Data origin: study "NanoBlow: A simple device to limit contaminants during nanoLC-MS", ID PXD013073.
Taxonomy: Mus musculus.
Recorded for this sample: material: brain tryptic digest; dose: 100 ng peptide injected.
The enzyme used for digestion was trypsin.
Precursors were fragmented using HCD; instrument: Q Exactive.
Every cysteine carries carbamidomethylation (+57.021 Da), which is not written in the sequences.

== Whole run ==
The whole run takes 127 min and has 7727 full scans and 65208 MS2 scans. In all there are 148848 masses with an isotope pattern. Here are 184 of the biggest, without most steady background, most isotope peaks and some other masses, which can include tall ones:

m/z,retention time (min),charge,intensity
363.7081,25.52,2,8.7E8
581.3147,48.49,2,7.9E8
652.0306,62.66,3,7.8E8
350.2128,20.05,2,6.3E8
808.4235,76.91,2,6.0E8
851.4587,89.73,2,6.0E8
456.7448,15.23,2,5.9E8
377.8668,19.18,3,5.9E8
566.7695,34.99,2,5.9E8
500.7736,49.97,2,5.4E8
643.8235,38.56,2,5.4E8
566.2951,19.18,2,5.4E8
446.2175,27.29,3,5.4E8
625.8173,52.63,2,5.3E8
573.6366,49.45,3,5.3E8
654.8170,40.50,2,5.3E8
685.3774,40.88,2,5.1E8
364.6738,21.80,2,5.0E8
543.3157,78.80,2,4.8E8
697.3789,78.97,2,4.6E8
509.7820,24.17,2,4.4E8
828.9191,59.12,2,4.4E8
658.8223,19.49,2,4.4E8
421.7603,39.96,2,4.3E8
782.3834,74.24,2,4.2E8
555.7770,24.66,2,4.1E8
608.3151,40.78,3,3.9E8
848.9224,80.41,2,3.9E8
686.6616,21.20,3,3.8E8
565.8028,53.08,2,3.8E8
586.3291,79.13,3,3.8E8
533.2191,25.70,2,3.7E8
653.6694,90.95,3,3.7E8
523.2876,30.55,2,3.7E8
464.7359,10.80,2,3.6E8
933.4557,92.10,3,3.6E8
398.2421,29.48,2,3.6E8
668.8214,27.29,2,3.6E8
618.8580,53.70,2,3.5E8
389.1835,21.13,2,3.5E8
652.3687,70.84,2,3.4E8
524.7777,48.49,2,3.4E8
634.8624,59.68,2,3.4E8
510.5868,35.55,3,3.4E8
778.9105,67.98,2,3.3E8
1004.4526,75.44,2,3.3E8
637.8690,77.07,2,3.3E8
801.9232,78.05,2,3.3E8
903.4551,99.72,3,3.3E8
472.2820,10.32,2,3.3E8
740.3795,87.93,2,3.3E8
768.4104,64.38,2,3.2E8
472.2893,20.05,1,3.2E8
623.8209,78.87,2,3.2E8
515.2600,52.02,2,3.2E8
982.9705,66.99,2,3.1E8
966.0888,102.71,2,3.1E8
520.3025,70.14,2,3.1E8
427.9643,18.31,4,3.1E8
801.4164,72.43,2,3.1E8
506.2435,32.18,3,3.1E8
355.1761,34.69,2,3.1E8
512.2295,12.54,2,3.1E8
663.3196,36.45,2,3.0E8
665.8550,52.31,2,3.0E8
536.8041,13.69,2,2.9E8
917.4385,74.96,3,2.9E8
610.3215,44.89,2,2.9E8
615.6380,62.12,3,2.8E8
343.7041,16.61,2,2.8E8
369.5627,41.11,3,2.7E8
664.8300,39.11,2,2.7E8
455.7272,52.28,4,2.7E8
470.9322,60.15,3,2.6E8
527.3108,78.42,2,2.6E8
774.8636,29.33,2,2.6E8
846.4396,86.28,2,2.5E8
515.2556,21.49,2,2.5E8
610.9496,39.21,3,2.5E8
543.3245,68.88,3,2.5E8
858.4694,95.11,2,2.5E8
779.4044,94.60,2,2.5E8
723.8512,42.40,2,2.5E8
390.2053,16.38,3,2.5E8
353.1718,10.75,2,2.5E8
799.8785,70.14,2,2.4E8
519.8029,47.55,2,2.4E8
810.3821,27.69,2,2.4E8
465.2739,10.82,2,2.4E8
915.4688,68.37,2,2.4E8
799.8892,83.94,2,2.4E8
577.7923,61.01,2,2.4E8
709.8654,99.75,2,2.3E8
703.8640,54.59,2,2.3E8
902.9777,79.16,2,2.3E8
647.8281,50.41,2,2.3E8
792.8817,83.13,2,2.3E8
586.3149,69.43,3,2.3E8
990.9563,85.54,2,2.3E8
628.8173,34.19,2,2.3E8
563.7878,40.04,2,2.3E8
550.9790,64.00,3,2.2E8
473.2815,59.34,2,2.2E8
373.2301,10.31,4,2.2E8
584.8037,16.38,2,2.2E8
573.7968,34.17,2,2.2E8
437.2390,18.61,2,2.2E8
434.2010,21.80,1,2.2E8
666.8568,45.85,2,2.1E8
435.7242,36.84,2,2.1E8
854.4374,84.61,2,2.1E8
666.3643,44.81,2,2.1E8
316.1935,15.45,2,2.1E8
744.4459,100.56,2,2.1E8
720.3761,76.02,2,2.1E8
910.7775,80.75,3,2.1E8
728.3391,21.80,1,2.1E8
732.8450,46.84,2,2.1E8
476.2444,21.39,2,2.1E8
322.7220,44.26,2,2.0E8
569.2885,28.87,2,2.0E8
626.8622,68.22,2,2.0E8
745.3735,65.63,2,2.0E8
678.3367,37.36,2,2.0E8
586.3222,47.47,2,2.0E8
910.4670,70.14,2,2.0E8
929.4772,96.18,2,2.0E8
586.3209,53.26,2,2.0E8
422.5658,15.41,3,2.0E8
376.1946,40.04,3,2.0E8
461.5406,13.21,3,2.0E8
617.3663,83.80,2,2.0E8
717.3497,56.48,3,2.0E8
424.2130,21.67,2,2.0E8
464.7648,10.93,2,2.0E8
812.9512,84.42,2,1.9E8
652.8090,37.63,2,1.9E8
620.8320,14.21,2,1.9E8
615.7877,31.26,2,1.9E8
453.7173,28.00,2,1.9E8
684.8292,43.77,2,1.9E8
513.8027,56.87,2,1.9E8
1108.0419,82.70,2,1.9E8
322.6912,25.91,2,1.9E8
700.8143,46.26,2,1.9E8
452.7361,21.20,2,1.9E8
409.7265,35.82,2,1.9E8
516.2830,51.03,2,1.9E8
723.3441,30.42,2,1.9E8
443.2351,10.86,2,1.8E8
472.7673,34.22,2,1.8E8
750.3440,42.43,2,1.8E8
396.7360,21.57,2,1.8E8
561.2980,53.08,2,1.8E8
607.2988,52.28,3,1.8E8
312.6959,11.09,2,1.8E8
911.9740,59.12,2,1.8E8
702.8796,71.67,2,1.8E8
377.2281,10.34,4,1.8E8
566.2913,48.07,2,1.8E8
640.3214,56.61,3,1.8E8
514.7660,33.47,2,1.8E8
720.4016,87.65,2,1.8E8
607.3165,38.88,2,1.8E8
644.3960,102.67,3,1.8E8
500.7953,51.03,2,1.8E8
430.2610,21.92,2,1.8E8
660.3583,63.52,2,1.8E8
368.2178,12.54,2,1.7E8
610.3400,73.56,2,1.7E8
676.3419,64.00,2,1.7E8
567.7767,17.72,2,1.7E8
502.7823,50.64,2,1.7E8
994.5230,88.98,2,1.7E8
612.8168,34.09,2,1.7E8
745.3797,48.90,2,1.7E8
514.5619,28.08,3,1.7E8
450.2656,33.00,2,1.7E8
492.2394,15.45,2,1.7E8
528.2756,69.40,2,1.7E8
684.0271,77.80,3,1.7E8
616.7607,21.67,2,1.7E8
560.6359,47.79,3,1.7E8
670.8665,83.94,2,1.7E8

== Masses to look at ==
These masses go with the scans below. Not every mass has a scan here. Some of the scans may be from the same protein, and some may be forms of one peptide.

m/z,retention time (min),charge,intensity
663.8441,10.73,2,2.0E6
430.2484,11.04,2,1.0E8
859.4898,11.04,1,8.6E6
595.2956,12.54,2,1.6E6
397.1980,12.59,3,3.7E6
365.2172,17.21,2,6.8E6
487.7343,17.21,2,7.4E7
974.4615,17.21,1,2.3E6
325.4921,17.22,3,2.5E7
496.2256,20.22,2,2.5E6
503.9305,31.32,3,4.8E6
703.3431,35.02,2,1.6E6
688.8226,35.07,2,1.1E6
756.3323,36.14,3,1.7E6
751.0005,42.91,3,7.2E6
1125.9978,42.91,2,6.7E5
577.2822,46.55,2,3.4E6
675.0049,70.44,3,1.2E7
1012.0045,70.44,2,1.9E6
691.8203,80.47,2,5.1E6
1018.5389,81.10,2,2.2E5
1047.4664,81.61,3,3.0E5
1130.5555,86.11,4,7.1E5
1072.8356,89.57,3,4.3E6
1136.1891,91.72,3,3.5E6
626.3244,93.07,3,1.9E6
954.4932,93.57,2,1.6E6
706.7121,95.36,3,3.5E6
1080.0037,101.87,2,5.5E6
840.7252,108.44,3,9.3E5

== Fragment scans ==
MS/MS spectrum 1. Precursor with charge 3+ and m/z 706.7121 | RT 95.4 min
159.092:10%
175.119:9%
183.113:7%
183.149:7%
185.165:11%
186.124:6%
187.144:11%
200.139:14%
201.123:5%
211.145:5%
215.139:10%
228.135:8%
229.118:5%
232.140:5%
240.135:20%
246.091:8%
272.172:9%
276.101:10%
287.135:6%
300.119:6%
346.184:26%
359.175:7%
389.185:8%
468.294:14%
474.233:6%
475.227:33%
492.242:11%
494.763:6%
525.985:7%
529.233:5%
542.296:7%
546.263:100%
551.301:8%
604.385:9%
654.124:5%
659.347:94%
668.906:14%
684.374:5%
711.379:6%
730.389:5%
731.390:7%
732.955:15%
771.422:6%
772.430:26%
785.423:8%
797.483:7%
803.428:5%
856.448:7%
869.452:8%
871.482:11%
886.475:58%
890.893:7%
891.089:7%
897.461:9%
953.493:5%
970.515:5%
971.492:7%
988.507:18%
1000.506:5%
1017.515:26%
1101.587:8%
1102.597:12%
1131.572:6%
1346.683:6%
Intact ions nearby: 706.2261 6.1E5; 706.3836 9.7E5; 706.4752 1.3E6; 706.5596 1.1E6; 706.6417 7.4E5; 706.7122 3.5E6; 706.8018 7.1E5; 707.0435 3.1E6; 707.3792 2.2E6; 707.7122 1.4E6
Top hit: EKFSPLTANLMNLLAENGR
Assignment confidence: 0.99
Peak annotations:
y1: 175.119
internal PL-CO: 183.149
internal LT-CO: 187.144
internal NL-CO: 200.139
internal PL: 211.145
internal LT: 215.139
internal NL: 228.135
y2: 232.140
b2-H2O: 240.135
internal MN: 246.091
internal TAN: 287.135
y3: 346.184
internal NLM: 359.175
b4-H2O: 474.233
y4: 475.227
b4: 492.242
b9^2: 494.763
y5-NH3: 529.233
b10-H2O^2: 542.296
y5: 546.263
b10^2: 551.301
y6: 659.347
b6-H2O: 684.374
b13^2: 730.389
y7: 772.430
b7-H2O: 785.423
b7: 803.428
b8-H2O: 856.448
y8-NH3: 869.452
y8: 886.475
b9-NH3: 971.492
b9: 988.507
y9: 1017.515
b10: 1101.587
b12: 1346.683

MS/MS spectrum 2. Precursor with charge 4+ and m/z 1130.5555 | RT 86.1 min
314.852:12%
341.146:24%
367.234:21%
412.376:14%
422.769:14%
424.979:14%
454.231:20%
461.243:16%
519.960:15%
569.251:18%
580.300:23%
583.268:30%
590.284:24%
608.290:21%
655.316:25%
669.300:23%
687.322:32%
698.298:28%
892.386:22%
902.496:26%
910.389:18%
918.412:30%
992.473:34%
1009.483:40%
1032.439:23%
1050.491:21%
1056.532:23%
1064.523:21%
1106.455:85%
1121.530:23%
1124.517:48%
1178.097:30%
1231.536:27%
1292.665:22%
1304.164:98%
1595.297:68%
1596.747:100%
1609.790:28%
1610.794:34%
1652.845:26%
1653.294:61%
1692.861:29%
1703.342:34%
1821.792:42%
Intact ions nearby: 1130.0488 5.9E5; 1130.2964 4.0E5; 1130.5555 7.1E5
Top hit: unassigned

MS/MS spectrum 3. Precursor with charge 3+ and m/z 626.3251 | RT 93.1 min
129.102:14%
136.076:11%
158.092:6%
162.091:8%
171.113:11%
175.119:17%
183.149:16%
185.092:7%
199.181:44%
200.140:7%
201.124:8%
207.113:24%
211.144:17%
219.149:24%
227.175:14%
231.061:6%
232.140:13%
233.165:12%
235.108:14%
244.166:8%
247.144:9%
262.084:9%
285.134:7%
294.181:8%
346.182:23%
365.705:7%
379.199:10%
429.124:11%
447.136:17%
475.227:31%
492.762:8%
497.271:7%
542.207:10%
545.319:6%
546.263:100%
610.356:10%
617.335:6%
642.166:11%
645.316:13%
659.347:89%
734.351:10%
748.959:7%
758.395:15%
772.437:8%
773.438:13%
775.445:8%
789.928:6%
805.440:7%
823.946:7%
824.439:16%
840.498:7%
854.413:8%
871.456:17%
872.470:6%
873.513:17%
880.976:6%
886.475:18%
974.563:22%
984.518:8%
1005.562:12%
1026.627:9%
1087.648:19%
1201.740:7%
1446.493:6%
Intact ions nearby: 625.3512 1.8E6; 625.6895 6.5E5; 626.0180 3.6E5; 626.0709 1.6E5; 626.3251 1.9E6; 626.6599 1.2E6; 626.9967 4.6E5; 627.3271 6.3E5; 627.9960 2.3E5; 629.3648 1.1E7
Compared with scan 1, this peptide measures about 241.16 Da lighter. Shared peaks include that scan's y1, y2, y3, y4, y5, y6, y7 and y8.
Top hit: FSPLTANLM(+15.99)NLLAENGR
Assignment confidence: 0.99
Peak annotations:
y1-NH3: 158.092
y1: 175.119
a2: 207.113
y2: 232.140
b2: 235.108
y3: 346.182
y4: 475.227
internal PLTAN: 497.271
y5: 546.263
internal PLTANL: 610.356
b6: 617.335
y6: 659.347
y7: 772.437
y8: 886.475

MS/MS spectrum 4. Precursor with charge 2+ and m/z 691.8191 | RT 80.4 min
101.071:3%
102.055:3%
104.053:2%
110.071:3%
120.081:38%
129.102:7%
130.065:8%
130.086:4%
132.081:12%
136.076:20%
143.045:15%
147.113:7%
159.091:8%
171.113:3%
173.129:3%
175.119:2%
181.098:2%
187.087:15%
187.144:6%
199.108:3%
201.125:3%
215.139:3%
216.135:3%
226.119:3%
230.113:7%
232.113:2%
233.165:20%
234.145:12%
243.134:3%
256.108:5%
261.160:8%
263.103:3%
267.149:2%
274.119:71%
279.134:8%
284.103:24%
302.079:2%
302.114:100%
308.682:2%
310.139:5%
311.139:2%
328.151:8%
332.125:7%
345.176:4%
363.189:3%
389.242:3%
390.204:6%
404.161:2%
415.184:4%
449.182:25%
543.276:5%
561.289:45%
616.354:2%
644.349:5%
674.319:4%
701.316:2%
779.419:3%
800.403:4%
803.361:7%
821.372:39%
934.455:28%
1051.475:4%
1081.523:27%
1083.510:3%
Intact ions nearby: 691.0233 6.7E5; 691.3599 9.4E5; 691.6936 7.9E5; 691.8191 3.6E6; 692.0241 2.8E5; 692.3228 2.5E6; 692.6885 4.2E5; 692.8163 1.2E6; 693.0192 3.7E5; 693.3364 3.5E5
Top hit: DWFIEMPTESK
Assignment confidence: 0.99
Peak annotations:
Imm-E: 102.055
Imm-M: 104.053
Imm-F: 120.081
y1-H2O: 129.102
y1-NH3: 130.086
y1: 147.113
Imm-W: 159.091
internal PT-CO: 171.113
internal PT-H2O: 181.098
internal PT: 199.108
internal IE-CO: 215.139
y2-H2O: 216.135
internal FI-CO: 233.165
y2: 234.145
internal IE: 243.134
internal FI: 261.160
a2: 274.119
b2-H2O: 284.103
b2: 302.114
internal PTE-H2O: 310.139
internal PTE: 328.151
y3-H2O: 345.176
y3: 363.189
internal FIE: 390.204
internal PTES: 415.184
b3: 449.182
y5-H2O: 543.276
y5: 561.289
y6-H2O: 674.319
y7-H2O: 803.361
y7: 821.372
y8: 934.455
y9: 1081.523

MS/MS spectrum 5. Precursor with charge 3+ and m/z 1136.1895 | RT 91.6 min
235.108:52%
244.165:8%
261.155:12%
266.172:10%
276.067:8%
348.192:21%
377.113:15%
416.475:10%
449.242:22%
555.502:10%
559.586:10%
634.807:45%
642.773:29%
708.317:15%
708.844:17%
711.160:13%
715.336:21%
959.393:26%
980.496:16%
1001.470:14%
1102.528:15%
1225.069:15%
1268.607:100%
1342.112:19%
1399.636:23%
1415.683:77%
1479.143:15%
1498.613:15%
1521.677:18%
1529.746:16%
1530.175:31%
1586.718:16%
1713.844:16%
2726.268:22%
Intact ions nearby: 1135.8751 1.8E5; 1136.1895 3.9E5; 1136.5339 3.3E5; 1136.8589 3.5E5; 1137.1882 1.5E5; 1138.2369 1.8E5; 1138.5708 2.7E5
Top hit: AYITCDSFSSATESTAAN(+0.98)IFPVLEDHTSENK
Assignment confidence: 0.25
Peak annotations:
b2: 235.108
y2: 261.155
internal CD: 276.067
b3: 348.192
internal TCD: 377.113
b4: 449.242
y11^2: 634.807
y6: 715.336
y8: 959.393
y20^2: 1102.528
y23^2: 1225.069
y11: 1268.607
y25^2: 1342.112
y26^2: 1399.636
y12: 1415.683
y28-NH3^2: 1521.677
y28^2: 1530.175
y29^2: 1586.718

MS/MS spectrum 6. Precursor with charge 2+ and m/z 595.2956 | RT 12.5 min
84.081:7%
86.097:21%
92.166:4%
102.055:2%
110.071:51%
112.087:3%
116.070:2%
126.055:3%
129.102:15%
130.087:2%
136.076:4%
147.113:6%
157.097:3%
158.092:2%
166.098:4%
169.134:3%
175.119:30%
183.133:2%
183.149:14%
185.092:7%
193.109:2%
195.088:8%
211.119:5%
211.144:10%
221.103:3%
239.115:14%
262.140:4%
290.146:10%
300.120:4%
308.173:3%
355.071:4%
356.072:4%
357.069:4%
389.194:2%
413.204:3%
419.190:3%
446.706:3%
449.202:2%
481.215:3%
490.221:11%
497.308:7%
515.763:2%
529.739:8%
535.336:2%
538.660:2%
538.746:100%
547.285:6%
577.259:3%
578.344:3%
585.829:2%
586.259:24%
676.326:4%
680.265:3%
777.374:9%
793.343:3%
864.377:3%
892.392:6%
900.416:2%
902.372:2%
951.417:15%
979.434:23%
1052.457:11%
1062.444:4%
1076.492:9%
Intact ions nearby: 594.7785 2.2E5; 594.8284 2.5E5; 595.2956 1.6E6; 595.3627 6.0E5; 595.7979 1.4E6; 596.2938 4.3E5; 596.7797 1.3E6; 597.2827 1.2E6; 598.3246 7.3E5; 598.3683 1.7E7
Top hit: LPSDTEKEDR
Assignment confidence: 0.99
Peak annotations:
Imm-K-NH3: 84.081
Imm-L/I: 86.097
Imm-E: 102.055
Imm-R-NH3: 112.087
internal PS-CO: 157.097
y1-NH3: 158.092
y1: 175.119
a2: 183.149
internal PS: 185.092
b2: 211.144
y2: 290.146
internal PSD: 300.120
y6^2: 389.194
b4: 413.204
y3: 419.190
y7^2: 446.706
y8-H2O^2: 481.215
y8^2: 490.221
y9-H2O^2: 529.739
y9^2: 538.746
y4: 547.285
y5: 676.326
y6: 777.374
y7: 892.392
y8: 979.434
y9: 1076.492

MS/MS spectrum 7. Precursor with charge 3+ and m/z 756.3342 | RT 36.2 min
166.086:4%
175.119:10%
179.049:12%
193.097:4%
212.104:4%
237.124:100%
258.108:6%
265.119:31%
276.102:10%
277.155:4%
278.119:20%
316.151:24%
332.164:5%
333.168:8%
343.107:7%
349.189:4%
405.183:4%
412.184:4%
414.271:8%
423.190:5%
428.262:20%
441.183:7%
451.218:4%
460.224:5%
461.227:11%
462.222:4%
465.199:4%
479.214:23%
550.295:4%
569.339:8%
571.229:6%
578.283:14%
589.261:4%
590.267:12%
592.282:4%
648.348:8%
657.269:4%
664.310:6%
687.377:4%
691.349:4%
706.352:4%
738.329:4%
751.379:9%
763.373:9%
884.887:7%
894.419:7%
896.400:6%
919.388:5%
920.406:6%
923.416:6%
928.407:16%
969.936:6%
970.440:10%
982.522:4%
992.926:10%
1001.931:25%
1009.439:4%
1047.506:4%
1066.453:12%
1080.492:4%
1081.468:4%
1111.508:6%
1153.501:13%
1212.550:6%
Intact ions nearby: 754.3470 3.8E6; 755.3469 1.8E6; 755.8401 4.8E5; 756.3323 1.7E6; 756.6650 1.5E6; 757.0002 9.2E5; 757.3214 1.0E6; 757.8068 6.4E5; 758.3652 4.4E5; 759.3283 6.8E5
Top hit: TYFSCTSAHTSTGDGTAM(+15.99)VTR
Assignment confidence: 0.90
Peak annotations:
y1: 175.119
a2: 237.124
b2: 265.119
b3: 412.184
y9^2: 462.222
y7-CH4SO: 687.377
y7: 751.379
y17^2: 884.887
y18-CH4SO^2: 896.400
y18-H2O^2: 919.388
y9: 923.416
y18^2: 928.407
y19-CH4SO^2: 969.936
y19-CH4SO^2 M+1: 970.440
y19-H2O^2: 992.926
y19^2: 1001.931
y11-CH4SO: 1047.506
y11: 1111.508
y12: 1212.550

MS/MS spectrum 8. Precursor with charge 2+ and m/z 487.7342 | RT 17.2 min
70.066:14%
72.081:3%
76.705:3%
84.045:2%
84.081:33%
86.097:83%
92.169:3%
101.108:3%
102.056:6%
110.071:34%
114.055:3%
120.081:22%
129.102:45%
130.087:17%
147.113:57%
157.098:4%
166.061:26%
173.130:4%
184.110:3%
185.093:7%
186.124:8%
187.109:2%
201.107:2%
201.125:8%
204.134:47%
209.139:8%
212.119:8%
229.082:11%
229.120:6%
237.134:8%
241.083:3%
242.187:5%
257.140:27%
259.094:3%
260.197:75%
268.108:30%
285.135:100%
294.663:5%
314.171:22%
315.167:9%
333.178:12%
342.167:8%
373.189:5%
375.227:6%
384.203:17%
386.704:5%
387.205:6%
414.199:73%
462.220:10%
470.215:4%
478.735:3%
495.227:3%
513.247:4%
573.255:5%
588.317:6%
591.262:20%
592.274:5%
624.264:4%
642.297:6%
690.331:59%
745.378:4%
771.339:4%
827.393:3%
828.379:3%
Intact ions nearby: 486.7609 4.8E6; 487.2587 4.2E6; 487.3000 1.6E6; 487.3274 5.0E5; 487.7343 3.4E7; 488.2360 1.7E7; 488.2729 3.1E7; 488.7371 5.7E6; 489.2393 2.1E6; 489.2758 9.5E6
Top hit: FHVEEEGK
Assignment confidence: 0.99
Peak annotations:
Imm-V: 72.081
Imm-E-H2O: 84.045
Imm-K-NH3: 84.081
Imm-K: 101.108
Imm-E: 102.056
Imm-H: 110.071
Imm-F: 120.081
y1-H2O: 129.102
y1-NH3: 130.087
y1: 147.113
y2-H2O: 186.124
y2-NH3: 187.109
internal VE-CO: 201.125
y2: 204.134
internal HV-CO: 209.139
internal VE: 229.120
internal HV: 237.134
internal EE-H2O: 241.083
a2: 257.140
internal EE: 259.094
b2: 285.135
y3-H2O: 315.167
y3: 333.178
b3: 384.203
y7^2: 414.199
y4: 462.220
b4: 513.247
y5-H2O: 573.255
y5: 591.262
y6: 690.331
b6: 771.339
y7: 827.393

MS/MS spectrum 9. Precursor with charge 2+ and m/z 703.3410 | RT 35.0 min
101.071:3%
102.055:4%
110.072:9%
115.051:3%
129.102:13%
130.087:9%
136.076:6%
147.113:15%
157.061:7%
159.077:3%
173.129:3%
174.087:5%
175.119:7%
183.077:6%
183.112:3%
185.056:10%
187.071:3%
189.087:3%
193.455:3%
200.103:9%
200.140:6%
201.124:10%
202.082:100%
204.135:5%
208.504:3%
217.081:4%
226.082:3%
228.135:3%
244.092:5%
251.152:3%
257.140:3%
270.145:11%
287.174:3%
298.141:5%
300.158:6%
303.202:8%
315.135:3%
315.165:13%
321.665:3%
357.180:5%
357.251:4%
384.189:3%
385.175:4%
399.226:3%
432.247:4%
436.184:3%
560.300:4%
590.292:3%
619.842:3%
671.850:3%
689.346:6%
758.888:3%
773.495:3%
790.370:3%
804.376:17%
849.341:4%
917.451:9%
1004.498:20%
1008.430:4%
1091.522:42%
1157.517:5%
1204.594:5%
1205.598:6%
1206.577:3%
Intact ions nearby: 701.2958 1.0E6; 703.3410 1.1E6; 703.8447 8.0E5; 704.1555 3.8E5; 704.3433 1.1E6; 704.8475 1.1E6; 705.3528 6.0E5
Top hit: SNISSLDEQEGVK
Assignment confidence: 0.99
Peak annotations:
Imm-Q: 101.071
Imm-E: 102.055
y1-H2O: 129.102
y1-NH3: 130.087
y1: 147.113
internal EG-CO: 159.077
internal IS-CO: 173.129
a2: 174.087
internal IS-H2O: 183.112
b2-NH3: 185.056
internal EG: 187.071
internal NI-CO: 200.140
internal IS: 201.124
b2: 202.082
internal NI: 228.135
a3: 287.174
b3-NH3: 298.141
y3: 303.202
b3: 315.165
b4-H2O: 384.189
b4-NH3: 385.175
y4: 432.247
y5: 560.300
y6: 689.346
y7: 804.376
y8: 917.451
y9: 1004.498
y10: 1091.522
y11: 1204.594
y11 M+1: 1205.598

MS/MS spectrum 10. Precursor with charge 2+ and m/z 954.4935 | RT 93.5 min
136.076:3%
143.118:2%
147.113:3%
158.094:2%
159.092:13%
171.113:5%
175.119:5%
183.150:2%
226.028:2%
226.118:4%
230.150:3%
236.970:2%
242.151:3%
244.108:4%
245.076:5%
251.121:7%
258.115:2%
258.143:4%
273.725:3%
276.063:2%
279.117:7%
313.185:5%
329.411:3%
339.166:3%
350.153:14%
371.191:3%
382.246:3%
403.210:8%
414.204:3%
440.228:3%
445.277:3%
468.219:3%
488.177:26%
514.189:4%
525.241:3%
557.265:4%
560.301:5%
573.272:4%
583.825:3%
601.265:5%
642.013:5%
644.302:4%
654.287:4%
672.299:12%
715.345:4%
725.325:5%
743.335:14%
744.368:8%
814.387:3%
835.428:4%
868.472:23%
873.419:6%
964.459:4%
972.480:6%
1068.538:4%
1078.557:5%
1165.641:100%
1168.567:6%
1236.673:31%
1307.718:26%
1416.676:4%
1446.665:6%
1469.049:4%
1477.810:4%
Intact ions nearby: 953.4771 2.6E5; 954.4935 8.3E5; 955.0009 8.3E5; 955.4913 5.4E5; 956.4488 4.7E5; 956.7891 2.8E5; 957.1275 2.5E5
Top hit: DEWGLAAPISPGPLTPMR
Assignment confidence: 0.99
Peak annotations:
internal GL-CO: 143.118
y1-NH3: 158.094
Imm-W: 159.092
internal GL: 171.113
y1: 175.119
internal GLA: 242.151
internal WG: 244.108
b2: 245.076
internal GLAA: 313.185
internal SPGP: 339.166
y3: 403.210
b4: 488.177
b5: 601.265
a6: 644.302
b6-H2O: 654.287
b6: 672.299
a7: 715.345
b7-H2O: 725.325
b7: 743.335
y8: 868.472
y11: 1165.641
y12: 1236.673
y13: 1307.718
y15: 1477.810

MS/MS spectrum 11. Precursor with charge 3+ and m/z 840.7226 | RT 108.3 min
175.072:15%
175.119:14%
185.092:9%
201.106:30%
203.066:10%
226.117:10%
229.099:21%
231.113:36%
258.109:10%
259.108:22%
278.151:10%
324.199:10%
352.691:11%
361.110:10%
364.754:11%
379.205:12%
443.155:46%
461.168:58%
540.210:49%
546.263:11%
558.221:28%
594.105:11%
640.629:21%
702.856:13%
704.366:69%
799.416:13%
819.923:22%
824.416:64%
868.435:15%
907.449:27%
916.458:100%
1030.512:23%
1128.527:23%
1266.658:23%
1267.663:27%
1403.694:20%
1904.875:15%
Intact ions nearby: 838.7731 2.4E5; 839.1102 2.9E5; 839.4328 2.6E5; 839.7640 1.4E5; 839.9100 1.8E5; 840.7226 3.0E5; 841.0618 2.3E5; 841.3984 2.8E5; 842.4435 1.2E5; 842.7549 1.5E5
Top hit: (-17.03)-QFDSPMPSPFHGGSFTLPLDTMK
Assignment confidence: 0.90
Peak annotations:
internal DS-CO: 175.072
internal SP: 185.092
internal PM-CO: 201.106
internal DS: 203.066
internal PM: 229.099
a2: 231.113
b2: 259.108
y2: 278.151
y6^2: 352.691
y3: 379.205
b4-H2O: 443.155
b4: 461.168
b5-H2O: 540.210
b5: 558.221
y6: 704.366
y15^2: 824.416
y17-H2O^2: 907.449
y17^2: 916.458
y19^2: 1030.512
y12: 1266.658
y12 M+1: 1267.663
y13: 1403.694

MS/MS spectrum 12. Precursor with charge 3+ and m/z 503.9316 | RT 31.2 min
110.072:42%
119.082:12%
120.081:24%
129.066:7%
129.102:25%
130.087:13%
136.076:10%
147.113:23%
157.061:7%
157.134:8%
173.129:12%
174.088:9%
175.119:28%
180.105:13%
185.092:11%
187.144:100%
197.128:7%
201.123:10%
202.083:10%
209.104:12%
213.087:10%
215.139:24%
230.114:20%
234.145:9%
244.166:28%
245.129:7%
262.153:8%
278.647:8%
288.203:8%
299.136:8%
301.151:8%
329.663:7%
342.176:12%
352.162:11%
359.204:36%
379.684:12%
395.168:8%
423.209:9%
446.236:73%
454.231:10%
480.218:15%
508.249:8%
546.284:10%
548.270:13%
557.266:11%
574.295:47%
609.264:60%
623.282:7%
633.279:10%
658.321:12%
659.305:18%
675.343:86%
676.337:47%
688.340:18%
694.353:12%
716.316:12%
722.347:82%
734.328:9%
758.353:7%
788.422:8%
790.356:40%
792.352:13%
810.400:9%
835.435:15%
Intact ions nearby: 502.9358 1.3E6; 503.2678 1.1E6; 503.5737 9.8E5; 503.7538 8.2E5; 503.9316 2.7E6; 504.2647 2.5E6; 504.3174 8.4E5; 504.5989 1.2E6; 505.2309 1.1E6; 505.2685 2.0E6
Top hit: VDHGAEIITQSPSR
Assignment confidence: 0.99
Peak annotations:
Imm-H: 110.072
internal GA: 129.066
y1: 175.119
y3^2: 180.105
internal SP: 185.092
internal IT-CO: 187.144
internal IT-H2O: 197.128
internal IT: 215.139
internal TQ: 230.114
y2: 262.153
y5-H2O^2: 278.647
y6-NH3^2: 329.663
y3-NH3: 342.176
b3: 352.162
y3: 359.204
internal HGAE: 395.168
y4: 446.236
b5: 480.218
y5-NH3: 557.266
y5: 574.295
b6: 609.264
y6-NH3: 658.321
y6: 675.343
a7: 694.353
b7: 722.347
y7: 788.422
b8: 835.435

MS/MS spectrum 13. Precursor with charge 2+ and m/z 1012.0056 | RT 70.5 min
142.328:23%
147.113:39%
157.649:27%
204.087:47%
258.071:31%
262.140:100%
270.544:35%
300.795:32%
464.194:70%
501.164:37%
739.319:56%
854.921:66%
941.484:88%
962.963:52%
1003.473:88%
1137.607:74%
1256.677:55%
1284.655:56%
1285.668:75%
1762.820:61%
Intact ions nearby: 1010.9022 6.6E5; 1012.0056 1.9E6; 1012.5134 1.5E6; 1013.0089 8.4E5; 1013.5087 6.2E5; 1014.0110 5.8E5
Top hit: VSEGPRPFAPVFFQSDDK
Assignment confidence: 0.90
Peak annotations:
y1: 147.113
y2: 262.140
y4: 464.194
y6: 739.319
b9: 941.484
b11: 1137.607

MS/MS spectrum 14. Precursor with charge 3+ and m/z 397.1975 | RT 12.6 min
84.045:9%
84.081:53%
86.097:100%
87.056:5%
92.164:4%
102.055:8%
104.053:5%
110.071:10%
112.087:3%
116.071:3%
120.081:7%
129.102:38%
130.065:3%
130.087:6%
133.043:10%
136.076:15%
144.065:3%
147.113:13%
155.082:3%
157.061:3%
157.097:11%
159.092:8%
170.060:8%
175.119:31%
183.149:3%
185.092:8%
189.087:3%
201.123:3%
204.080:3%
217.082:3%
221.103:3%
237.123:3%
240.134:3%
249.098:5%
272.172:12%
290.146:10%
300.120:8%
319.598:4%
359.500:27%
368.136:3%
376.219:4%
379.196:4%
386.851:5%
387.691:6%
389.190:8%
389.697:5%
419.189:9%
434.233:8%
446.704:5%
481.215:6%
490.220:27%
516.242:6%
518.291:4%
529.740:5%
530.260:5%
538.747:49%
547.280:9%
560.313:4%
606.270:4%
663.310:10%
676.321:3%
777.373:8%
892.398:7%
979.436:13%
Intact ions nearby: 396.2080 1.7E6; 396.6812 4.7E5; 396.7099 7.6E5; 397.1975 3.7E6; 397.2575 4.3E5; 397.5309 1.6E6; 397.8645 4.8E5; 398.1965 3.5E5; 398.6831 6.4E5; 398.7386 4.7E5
The same neutral mass as scan 6, in a different charge state and at about the same time. The peaks in common include scan 6's y5, y6, y6^2, y7, y7^2, y8, y8^2 and y9^2.
Top hit: LPSDTEKEDR
Assignment confidence: 0.99
Peak annotations:
Imm-E-H2O: 84.045
Imm-K-NH3: 84.081
Imm-L/I: 86.097
Imm-E: 102.055
Imm-R-NH3: 112.087
internal PS-CO: 157.097
y1: 175.119
a2: 183.149
internal PS: 185.092
internal DT-CO: 189.087
internal DT: 217.082
y2: 290.146
internal PSD: 300.120
y9^3: 359.500
y6^2: 389.190
y3: 419.189
y7^2: 446.704
y8-H2O^2: 481.215
y8^2: 490.220
y9-H2O^2: 529.740
y4-NH3: 530.260
y9^2: 538.747
y4: 547.280
y5: 676.321
y6: 777.373
y7: 892.398
y8: 979.436

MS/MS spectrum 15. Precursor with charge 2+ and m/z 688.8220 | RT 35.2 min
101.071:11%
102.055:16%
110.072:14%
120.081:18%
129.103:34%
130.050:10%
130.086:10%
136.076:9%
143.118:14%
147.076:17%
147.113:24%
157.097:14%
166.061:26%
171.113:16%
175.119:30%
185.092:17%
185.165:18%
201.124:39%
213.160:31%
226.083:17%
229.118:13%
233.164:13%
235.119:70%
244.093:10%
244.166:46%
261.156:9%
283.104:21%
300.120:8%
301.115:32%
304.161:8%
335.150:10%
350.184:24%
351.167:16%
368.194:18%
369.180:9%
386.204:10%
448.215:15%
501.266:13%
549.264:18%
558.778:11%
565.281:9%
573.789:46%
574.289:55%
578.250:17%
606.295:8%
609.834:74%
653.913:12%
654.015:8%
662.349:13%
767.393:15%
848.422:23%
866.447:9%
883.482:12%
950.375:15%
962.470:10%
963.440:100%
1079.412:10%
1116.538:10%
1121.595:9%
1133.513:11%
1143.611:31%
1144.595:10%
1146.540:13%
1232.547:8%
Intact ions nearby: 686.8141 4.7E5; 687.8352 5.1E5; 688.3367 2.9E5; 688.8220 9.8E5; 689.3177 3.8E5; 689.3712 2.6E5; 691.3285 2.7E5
Top hit: ENGIN(+0.98)GELTSADR
Assignment confidence: 0.99
Peak annotations:
a1: 102.055
y1: 175.119
b2-H2O: 226.083
b2: 244.093
b3-H2O: 283.104
b3: 301.115
y4: 448.215
y5: 549.264
y6: 662.349
y9: 963.440

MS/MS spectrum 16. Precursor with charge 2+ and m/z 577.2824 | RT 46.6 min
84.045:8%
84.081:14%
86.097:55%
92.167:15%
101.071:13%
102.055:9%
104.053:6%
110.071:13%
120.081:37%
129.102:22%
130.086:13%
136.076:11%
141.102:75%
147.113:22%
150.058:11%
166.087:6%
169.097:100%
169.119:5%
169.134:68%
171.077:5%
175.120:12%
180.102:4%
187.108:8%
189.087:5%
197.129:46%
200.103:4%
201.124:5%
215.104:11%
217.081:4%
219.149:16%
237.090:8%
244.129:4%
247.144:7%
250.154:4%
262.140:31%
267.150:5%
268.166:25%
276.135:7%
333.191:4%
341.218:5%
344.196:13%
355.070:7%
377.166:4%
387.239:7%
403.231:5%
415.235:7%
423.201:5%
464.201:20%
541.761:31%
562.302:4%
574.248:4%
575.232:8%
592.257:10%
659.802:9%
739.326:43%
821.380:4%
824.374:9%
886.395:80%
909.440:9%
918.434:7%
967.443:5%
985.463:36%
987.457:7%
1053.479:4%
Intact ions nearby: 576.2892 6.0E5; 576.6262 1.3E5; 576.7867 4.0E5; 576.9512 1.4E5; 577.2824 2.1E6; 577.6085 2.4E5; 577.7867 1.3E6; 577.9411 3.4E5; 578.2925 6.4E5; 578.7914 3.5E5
Relative to scan 13, the neutral mass is about 869.45 Da lighter. The peaks in common include that scan's y1, y2, y4 and y6. Moved by the same mass: that scan's b11 to 268.166 (b3 here).
Top hit: APVFFQSDDK
Assignment confidence: 0.99
Peak annotations:
Imm-Q-NH3: 84.045
Imm-K-NH3: 84.081
Imm-Q: 101.071
Imm-F: 120.081
y1-H2O: 129.102
y1-NH3: 130.086
a2: 141.102
y1: 147.113
b2: 169.097
internal PV-CO: 169.134
internal PV: 197.129
internal VF-CO: 219.149
y2-H2O: 244.129
internal VF: 247.144
b3-H2O: 250.154
y2: 262.140
b3: 268.166
internal FQ: 276.135
internal PVF: 344.196
y3: 377.166
a4: 387.239
b4: 415.235
internal FFQ: 423.201
y4: 464.201
y9^2: 541.761
b5: 562.302
y5-H2O: 574.248
y5-NH3: 575.232
y5: 592.257
y6: 739.326
y7: 886.395
y8-H2O: 967.443
y8: 985.463

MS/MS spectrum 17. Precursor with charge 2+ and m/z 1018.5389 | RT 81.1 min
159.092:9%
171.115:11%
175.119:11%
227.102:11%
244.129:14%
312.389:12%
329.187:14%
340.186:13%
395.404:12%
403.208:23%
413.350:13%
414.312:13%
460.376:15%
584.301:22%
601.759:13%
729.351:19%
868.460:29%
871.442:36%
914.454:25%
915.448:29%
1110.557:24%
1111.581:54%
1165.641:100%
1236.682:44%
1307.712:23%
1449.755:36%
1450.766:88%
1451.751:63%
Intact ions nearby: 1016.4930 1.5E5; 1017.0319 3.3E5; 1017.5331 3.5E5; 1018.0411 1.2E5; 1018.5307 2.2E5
Relative to scan 10, this peptide measures about 128.09 Da heavier. The peaks in common include scan 10's y1, y3, y8, y11, y12 and y13. Shifted by that mass: scan 10's b5 to 729.351 (b6 here), b7 to 871.442 (b8 here).
Top hit: KDEWGLAAPISPGPLTPMR
Assignment confidence: 0.90
Peak annotations:
Imm-W: 159.092
internal GL: 171.115
y1: 175.119
b2-NH3: 227.102
b2: 244.129
y3: 403.208
b6: 729.351
y8: 868.460
b8: 871.442
y11: 1165.641
y12: 1236.682
y13: 1307.712

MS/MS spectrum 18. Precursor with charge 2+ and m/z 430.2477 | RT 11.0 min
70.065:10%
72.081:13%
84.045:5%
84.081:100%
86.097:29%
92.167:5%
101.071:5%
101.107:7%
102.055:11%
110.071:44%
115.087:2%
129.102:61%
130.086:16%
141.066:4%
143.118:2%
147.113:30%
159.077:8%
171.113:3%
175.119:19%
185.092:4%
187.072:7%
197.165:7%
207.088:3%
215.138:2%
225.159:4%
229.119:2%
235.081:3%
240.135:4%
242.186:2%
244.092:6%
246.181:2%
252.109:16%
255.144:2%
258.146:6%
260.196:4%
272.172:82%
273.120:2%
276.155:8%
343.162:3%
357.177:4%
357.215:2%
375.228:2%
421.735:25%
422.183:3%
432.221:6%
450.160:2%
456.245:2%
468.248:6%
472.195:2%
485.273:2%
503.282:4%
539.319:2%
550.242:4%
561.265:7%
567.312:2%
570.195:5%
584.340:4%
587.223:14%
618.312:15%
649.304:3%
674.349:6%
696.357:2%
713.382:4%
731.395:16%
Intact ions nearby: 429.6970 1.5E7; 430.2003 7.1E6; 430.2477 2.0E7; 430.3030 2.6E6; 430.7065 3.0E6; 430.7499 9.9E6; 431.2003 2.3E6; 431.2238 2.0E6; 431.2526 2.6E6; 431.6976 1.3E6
Top hit: KLDQVEK
Assignment confidence: 0.99
Peak annotations:
Imm-V: 72.081
Imm-E-H2O: 84.045
Imm-K-NH3: 84.081
Imm-L/I: 86.097
Imm-Q: 101.071
a1: 101.107
Imm-E: 102.055
y1-H2O: 129.102
y1-NH3: 130.086
y1: 147.113
b2-NH3: 225.159
b2: 242.186
y2-H2O: 258.146
y2: 276.155
internal DQV: 343.162
internal LDQ: 357.177
b3: 357.215
y3: 375.228
p-NH3^2: 421.735
internal LDQV: 456.245
b4-NH3: 468.248
b4: 485.273
y4: 503.282
b5-NH3: 567.312
b5: 584.340
y5: 618.312
b6-NH3: 696.357
b6: 713.382
y6: 731.395

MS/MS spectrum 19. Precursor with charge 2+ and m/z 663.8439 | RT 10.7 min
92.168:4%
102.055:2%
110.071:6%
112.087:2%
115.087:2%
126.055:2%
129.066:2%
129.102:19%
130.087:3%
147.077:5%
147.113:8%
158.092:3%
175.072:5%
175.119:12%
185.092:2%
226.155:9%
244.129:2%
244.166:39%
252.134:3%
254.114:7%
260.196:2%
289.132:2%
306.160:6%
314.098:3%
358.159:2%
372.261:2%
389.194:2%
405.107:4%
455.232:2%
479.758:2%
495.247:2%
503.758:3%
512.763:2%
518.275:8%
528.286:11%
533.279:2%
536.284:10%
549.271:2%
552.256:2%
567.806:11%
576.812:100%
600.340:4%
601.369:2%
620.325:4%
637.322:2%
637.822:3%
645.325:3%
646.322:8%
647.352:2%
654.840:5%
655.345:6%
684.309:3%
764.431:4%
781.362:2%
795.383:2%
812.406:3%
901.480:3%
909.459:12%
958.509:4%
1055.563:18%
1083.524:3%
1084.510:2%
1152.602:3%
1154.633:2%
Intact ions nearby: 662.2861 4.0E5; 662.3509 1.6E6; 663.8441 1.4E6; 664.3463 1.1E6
Top hit: SSPPGHYTQKPK
Assignment confidence: 0.99
Peak annotations:
Imm-H: 110.071
y1-H2O: 129.102
y1-NH3: 130.087
a2: 147.077
y1: 147.113
b2: 175.072
internal SP: 185.092
y2-H2O: 226.155
a3: 244.129
y2: 244.166
internal PPG: 252.134
b3-H2O: 254.114
y3: 372.261
internal PPGH: 389.194
y8^2: 479.758
y9^2: 528.286
internal PPGHY: 552.256
y10-H2O^2: 567.806
y10^2: 576.812
y5: 601.369
y11^2: 620.325
p-H2O^2: 654.840
p-H2O^2 M+1: 655.345
internal PGHYTQ: 684.309
y6: 764.431
y7: 901.480
y8: 958.509
y9: 1055.563
b10: 1083.524

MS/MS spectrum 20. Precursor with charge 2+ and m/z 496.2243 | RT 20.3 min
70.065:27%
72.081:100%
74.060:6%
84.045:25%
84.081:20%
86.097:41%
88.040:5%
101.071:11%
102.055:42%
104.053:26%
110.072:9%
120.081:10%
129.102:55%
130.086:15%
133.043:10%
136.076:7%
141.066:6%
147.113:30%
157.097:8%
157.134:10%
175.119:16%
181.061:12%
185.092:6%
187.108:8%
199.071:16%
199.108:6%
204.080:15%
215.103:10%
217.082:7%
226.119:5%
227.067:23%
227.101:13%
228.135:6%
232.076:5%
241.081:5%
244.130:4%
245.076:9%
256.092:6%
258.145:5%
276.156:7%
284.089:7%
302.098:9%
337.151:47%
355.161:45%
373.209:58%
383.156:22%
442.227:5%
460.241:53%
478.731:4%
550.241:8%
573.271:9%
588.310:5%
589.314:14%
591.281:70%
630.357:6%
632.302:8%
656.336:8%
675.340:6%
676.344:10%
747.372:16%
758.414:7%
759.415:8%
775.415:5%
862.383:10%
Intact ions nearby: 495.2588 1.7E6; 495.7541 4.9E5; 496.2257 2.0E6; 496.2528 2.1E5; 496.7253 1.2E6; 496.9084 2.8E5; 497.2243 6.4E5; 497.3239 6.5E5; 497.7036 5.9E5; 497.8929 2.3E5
Top hit: EDGVMSPEK
Assignment confidence: 0.99
Peak annotations:
Imm-P: 70.065
Imm-V: 72.081
Imm-E-H2O: 84.045
Imm-K-NH3: 84.081
Imm-D: 88.040
a1: 102.055
Imm-M: 104.053
y1-H2O: 129.102
y1-NH3: 130.086
y1: 147.113
internal GV: 157.097
internal SP: 185.092
internal PE-CO: 199.108
a2: 217.082
b2-H2O: 227.067
internal PE: 227.101
b2: 245.076
y2-H2O: 258.145
y2: 276.156
b3-H2O: 284.089
b3: 302.098
y3: 373.209
b4-H2O: 383.156
y4-H2O: 442.227
y4: 460.241
y5-H2O: 573.271
y5: 591.281
y7: 747.372

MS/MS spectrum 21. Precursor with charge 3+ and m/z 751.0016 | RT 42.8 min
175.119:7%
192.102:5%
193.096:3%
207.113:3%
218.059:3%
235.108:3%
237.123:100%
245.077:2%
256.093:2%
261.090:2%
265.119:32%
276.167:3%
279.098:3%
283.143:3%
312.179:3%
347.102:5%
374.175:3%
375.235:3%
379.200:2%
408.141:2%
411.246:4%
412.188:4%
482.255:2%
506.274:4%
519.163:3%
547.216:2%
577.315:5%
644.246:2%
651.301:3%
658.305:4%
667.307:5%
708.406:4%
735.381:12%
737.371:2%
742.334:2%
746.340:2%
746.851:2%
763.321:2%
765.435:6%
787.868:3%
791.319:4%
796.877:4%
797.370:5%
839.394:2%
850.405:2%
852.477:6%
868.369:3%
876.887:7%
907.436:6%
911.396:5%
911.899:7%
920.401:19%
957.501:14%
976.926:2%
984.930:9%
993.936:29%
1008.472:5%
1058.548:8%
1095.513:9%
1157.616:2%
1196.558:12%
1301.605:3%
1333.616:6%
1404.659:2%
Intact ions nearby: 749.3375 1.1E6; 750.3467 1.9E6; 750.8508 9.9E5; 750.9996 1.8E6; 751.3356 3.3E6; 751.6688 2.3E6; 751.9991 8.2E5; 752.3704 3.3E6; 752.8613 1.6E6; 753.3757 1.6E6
Compared with scan 7, the neutral mass is about 16.00 Da lighter. Shared peaks include that scan's b2, b3 and y1. Moved by the same mass, divided by the ion's charge: scan 7's y7 to 735.381, y9 to 907.436, y11 to 1095.513, y12 to 1196.558, y17^2 to 876.887.
Top hit: TYFSCTSAHTSTGDGTAMVTR
Assignment confidence: 0.99
Peak annotations:
y1: 175.119
internal FS-CO: 207.113
internal FS: 235.108
a2: 237.123
b2: 265.119
y2: 276.167
y3: 375.235
b3: 412.188
y4: 506.274
y5: 577.315
y13-H2O^2: 658.305
y13^2: 667.307
y7: 735.381
y15^2: 746.340
y16-H2O^2: 787.868
y16^2: 796.877
y8: 850.405
y17-NH3^2: 868.369
y17^2: 876.887
y9: 907.436
y18-H2O^2: 911.396
y18-NH3^2: 911.899
y18^2: 920.401
y19-H2O^2: 984.930
y19^2: 993.936
y10: 1008.472
y11: 1095.513
y12: 1196.558
y13: 1333.616
y14: 1404.659

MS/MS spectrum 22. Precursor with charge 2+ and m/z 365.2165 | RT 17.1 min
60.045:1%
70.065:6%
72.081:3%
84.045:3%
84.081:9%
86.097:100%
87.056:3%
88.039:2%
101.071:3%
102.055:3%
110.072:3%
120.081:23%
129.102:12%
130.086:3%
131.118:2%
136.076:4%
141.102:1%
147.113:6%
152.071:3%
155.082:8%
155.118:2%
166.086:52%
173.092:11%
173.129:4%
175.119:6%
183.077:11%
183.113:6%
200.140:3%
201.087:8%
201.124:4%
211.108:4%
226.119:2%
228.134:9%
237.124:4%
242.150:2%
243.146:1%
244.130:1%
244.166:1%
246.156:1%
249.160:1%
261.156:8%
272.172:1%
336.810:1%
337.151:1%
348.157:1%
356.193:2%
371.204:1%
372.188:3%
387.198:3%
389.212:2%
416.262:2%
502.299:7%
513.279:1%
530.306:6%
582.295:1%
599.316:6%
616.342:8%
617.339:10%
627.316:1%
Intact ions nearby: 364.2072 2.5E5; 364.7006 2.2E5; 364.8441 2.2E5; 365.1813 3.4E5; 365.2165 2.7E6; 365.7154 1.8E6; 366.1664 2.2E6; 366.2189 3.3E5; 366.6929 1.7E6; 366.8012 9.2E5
Top hit: QVINGAK
Assignment confidence: 0.40
Peak annotations:
Imm-V: 72.081
Imm-Q-NH3: 84.045
Imm-K-NH3: 84.081
Imm-L/I: 86.097
Imm-N: 87.056
a1: 101.071
y1-H2O: 129.102
y1-NH3: 130.086
y1: 147.113
a2: 200.140
y2-NH3: 201.124
b2-NH3: 211.108
b2: 228.134
internal INGA: 356.193
y4-H2O: 371.204
y4-NH3: 372.188
y4: 389.212
y5: 502.299

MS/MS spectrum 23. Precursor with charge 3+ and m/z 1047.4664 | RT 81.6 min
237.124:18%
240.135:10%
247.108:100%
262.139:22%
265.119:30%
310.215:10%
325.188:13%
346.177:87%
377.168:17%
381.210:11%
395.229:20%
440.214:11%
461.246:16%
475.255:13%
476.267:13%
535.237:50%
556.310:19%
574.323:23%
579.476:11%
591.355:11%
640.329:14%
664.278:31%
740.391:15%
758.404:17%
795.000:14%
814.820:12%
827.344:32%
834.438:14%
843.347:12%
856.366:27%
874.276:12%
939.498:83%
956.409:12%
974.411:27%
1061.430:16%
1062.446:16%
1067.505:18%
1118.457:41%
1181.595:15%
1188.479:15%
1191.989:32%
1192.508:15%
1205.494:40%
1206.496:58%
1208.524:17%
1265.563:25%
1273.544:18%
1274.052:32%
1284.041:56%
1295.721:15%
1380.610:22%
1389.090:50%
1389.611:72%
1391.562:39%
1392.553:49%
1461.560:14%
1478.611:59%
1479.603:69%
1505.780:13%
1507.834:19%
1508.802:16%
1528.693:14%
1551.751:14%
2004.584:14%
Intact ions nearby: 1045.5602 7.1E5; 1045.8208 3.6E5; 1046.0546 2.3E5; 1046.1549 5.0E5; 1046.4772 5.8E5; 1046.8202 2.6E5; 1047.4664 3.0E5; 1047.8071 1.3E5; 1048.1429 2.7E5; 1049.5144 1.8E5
Top hit: YTVPLPSPVQDSENLSGESGSFYEGTDDK + a sodium ion in place of a proton (+21.982 Da) (site open)
Assignment confidence: 0.90
Peak annotations:
a2: 237.124
b2-H2O: 247.108
y2: 262.139
b2: 265.119
internal VPL: 310.215
internal PVQ: 325.188
b3-H2O: 346.177
y3: 377.168
internal PLPS: 395.229
b4: 461.246
y5: 535.237
b5-H2O: 556.310
b5: 574.323
y6: 664.278
b7-H2O: 740.391
b7: 758.404
y7: 827.344
y8-H2O: 956.409
y8: 974.411
y9: 1061.430
y10: 1118.457
y11-NH3: 1188.479
y22^2: 1191.989
y11: 1205.494
y11 M+1: 1206.496
y24^2: 1284.041
y26-NH3^2: 1380.610
y26^2: 1389.090
y13: 1391.562
y13 M+1: 1392.553
y14-NH3: 1461.560
y14: 1478.611
y14 M+1: 1479.603

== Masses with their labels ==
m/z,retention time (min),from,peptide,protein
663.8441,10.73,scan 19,SSPPGHYTQKPK,Ociad1
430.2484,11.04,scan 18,KLDQVEK,Atp5po
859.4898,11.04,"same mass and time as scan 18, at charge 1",KLDQVEK,Atp5po
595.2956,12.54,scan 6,LPSDTEKEDR,Rtn4
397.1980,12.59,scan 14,LPSDTEKEDR,Rtn4
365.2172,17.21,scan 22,QVINGAK (only a guess),"Nrxn3, if the peptide is right"
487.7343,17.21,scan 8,FHVEEEGK,Pgk1 (or a close relative)
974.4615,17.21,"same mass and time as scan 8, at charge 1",FHVEEEGK,Pgk1 (or a close relative)
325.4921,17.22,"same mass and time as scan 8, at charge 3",FHVEEEGK,Pgk1 (or a close relative)
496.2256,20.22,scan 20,EDGVMSPEK,Rtn4
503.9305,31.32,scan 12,VDHGAEIITQSPSR,Map2
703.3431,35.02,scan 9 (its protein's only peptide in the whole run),SNISSLDEQEGVK,Ggct (rests on one peptide)
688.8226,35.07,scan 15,ENGIN(+0.98)GELTSADR,Map2
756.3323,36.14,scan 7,TYFSCTSAHTSTGDGTAM(+15.99)VTR,Sdha
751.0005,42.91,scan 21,TYFSCTSAHTSTGDGTAMVTR,Sdha
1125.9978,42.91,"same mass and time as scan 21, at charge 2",TYFSCTSAHTSTGDGTAMVTR,Sdha
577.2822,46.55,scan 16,APVFFQSDDK,Map2
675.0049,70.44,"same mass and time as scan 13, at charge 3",VSEGPRPFAPVFFQSDDK,Map2
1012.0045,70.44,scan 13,VSEGPRPFAPVFFQSDDK,Map2
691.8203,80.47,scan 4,DWFIEMPTESK,Map2
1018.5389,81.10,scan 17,KDEWGLAAPISPGPLTPMR,Map2
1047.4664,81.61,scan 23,"YTVPLPSPVQDSENLSGESGSFYEGTDDK plus a sodium ion in place of a proton (+21.982 Da), site not determined",Map2
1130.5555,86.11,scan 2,unknown,-
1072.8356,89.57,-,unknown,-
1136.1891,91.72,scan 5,AYITCDSFSSATESTAAN(+0.98)IFPVLEDHTSENK (only a guess),"Rtn4, if the peptide is right"
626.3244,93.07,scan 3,FSPLTANLM(+15.99)NLLAENGR,Atp5po
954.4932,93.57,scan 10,DEWGLAAPISPGPLTPMR,Map2
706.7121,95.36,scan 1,EKFSPLTANLMNLLAENGR,Atp5po
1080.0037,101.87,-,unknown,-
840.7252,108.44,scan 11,(-17.03)-QFDSPMPSPFHGGSFTLPLDTMK,Map2

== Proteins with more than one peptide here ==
- Scans 1, 3 and 18: 3 peptides of ATP synthase peripheral stalk subunit OSCP, mitochondrial (Atp5po, Q9DB20). These scans cover residues 54-60 and 99-117 of its 213 residues.
- Scans 4, 10, 11, 12, 13, 15, 16, 17 and 23: 9 peptides of Microtubule-associated protein 2 (Map2, P20357). These scans cover residues 72-84, 262-291, 306-328, 332-349, 877-905 and 1773-1786 of its 1828 residues.
- Scans 6, 14 and 20: 2 peptides of Reticulon-4 (Rtn4, Q99P72). These scans cover residues 339-347 and 951-960 of its 1162 residues. Scan 5 may belong here too.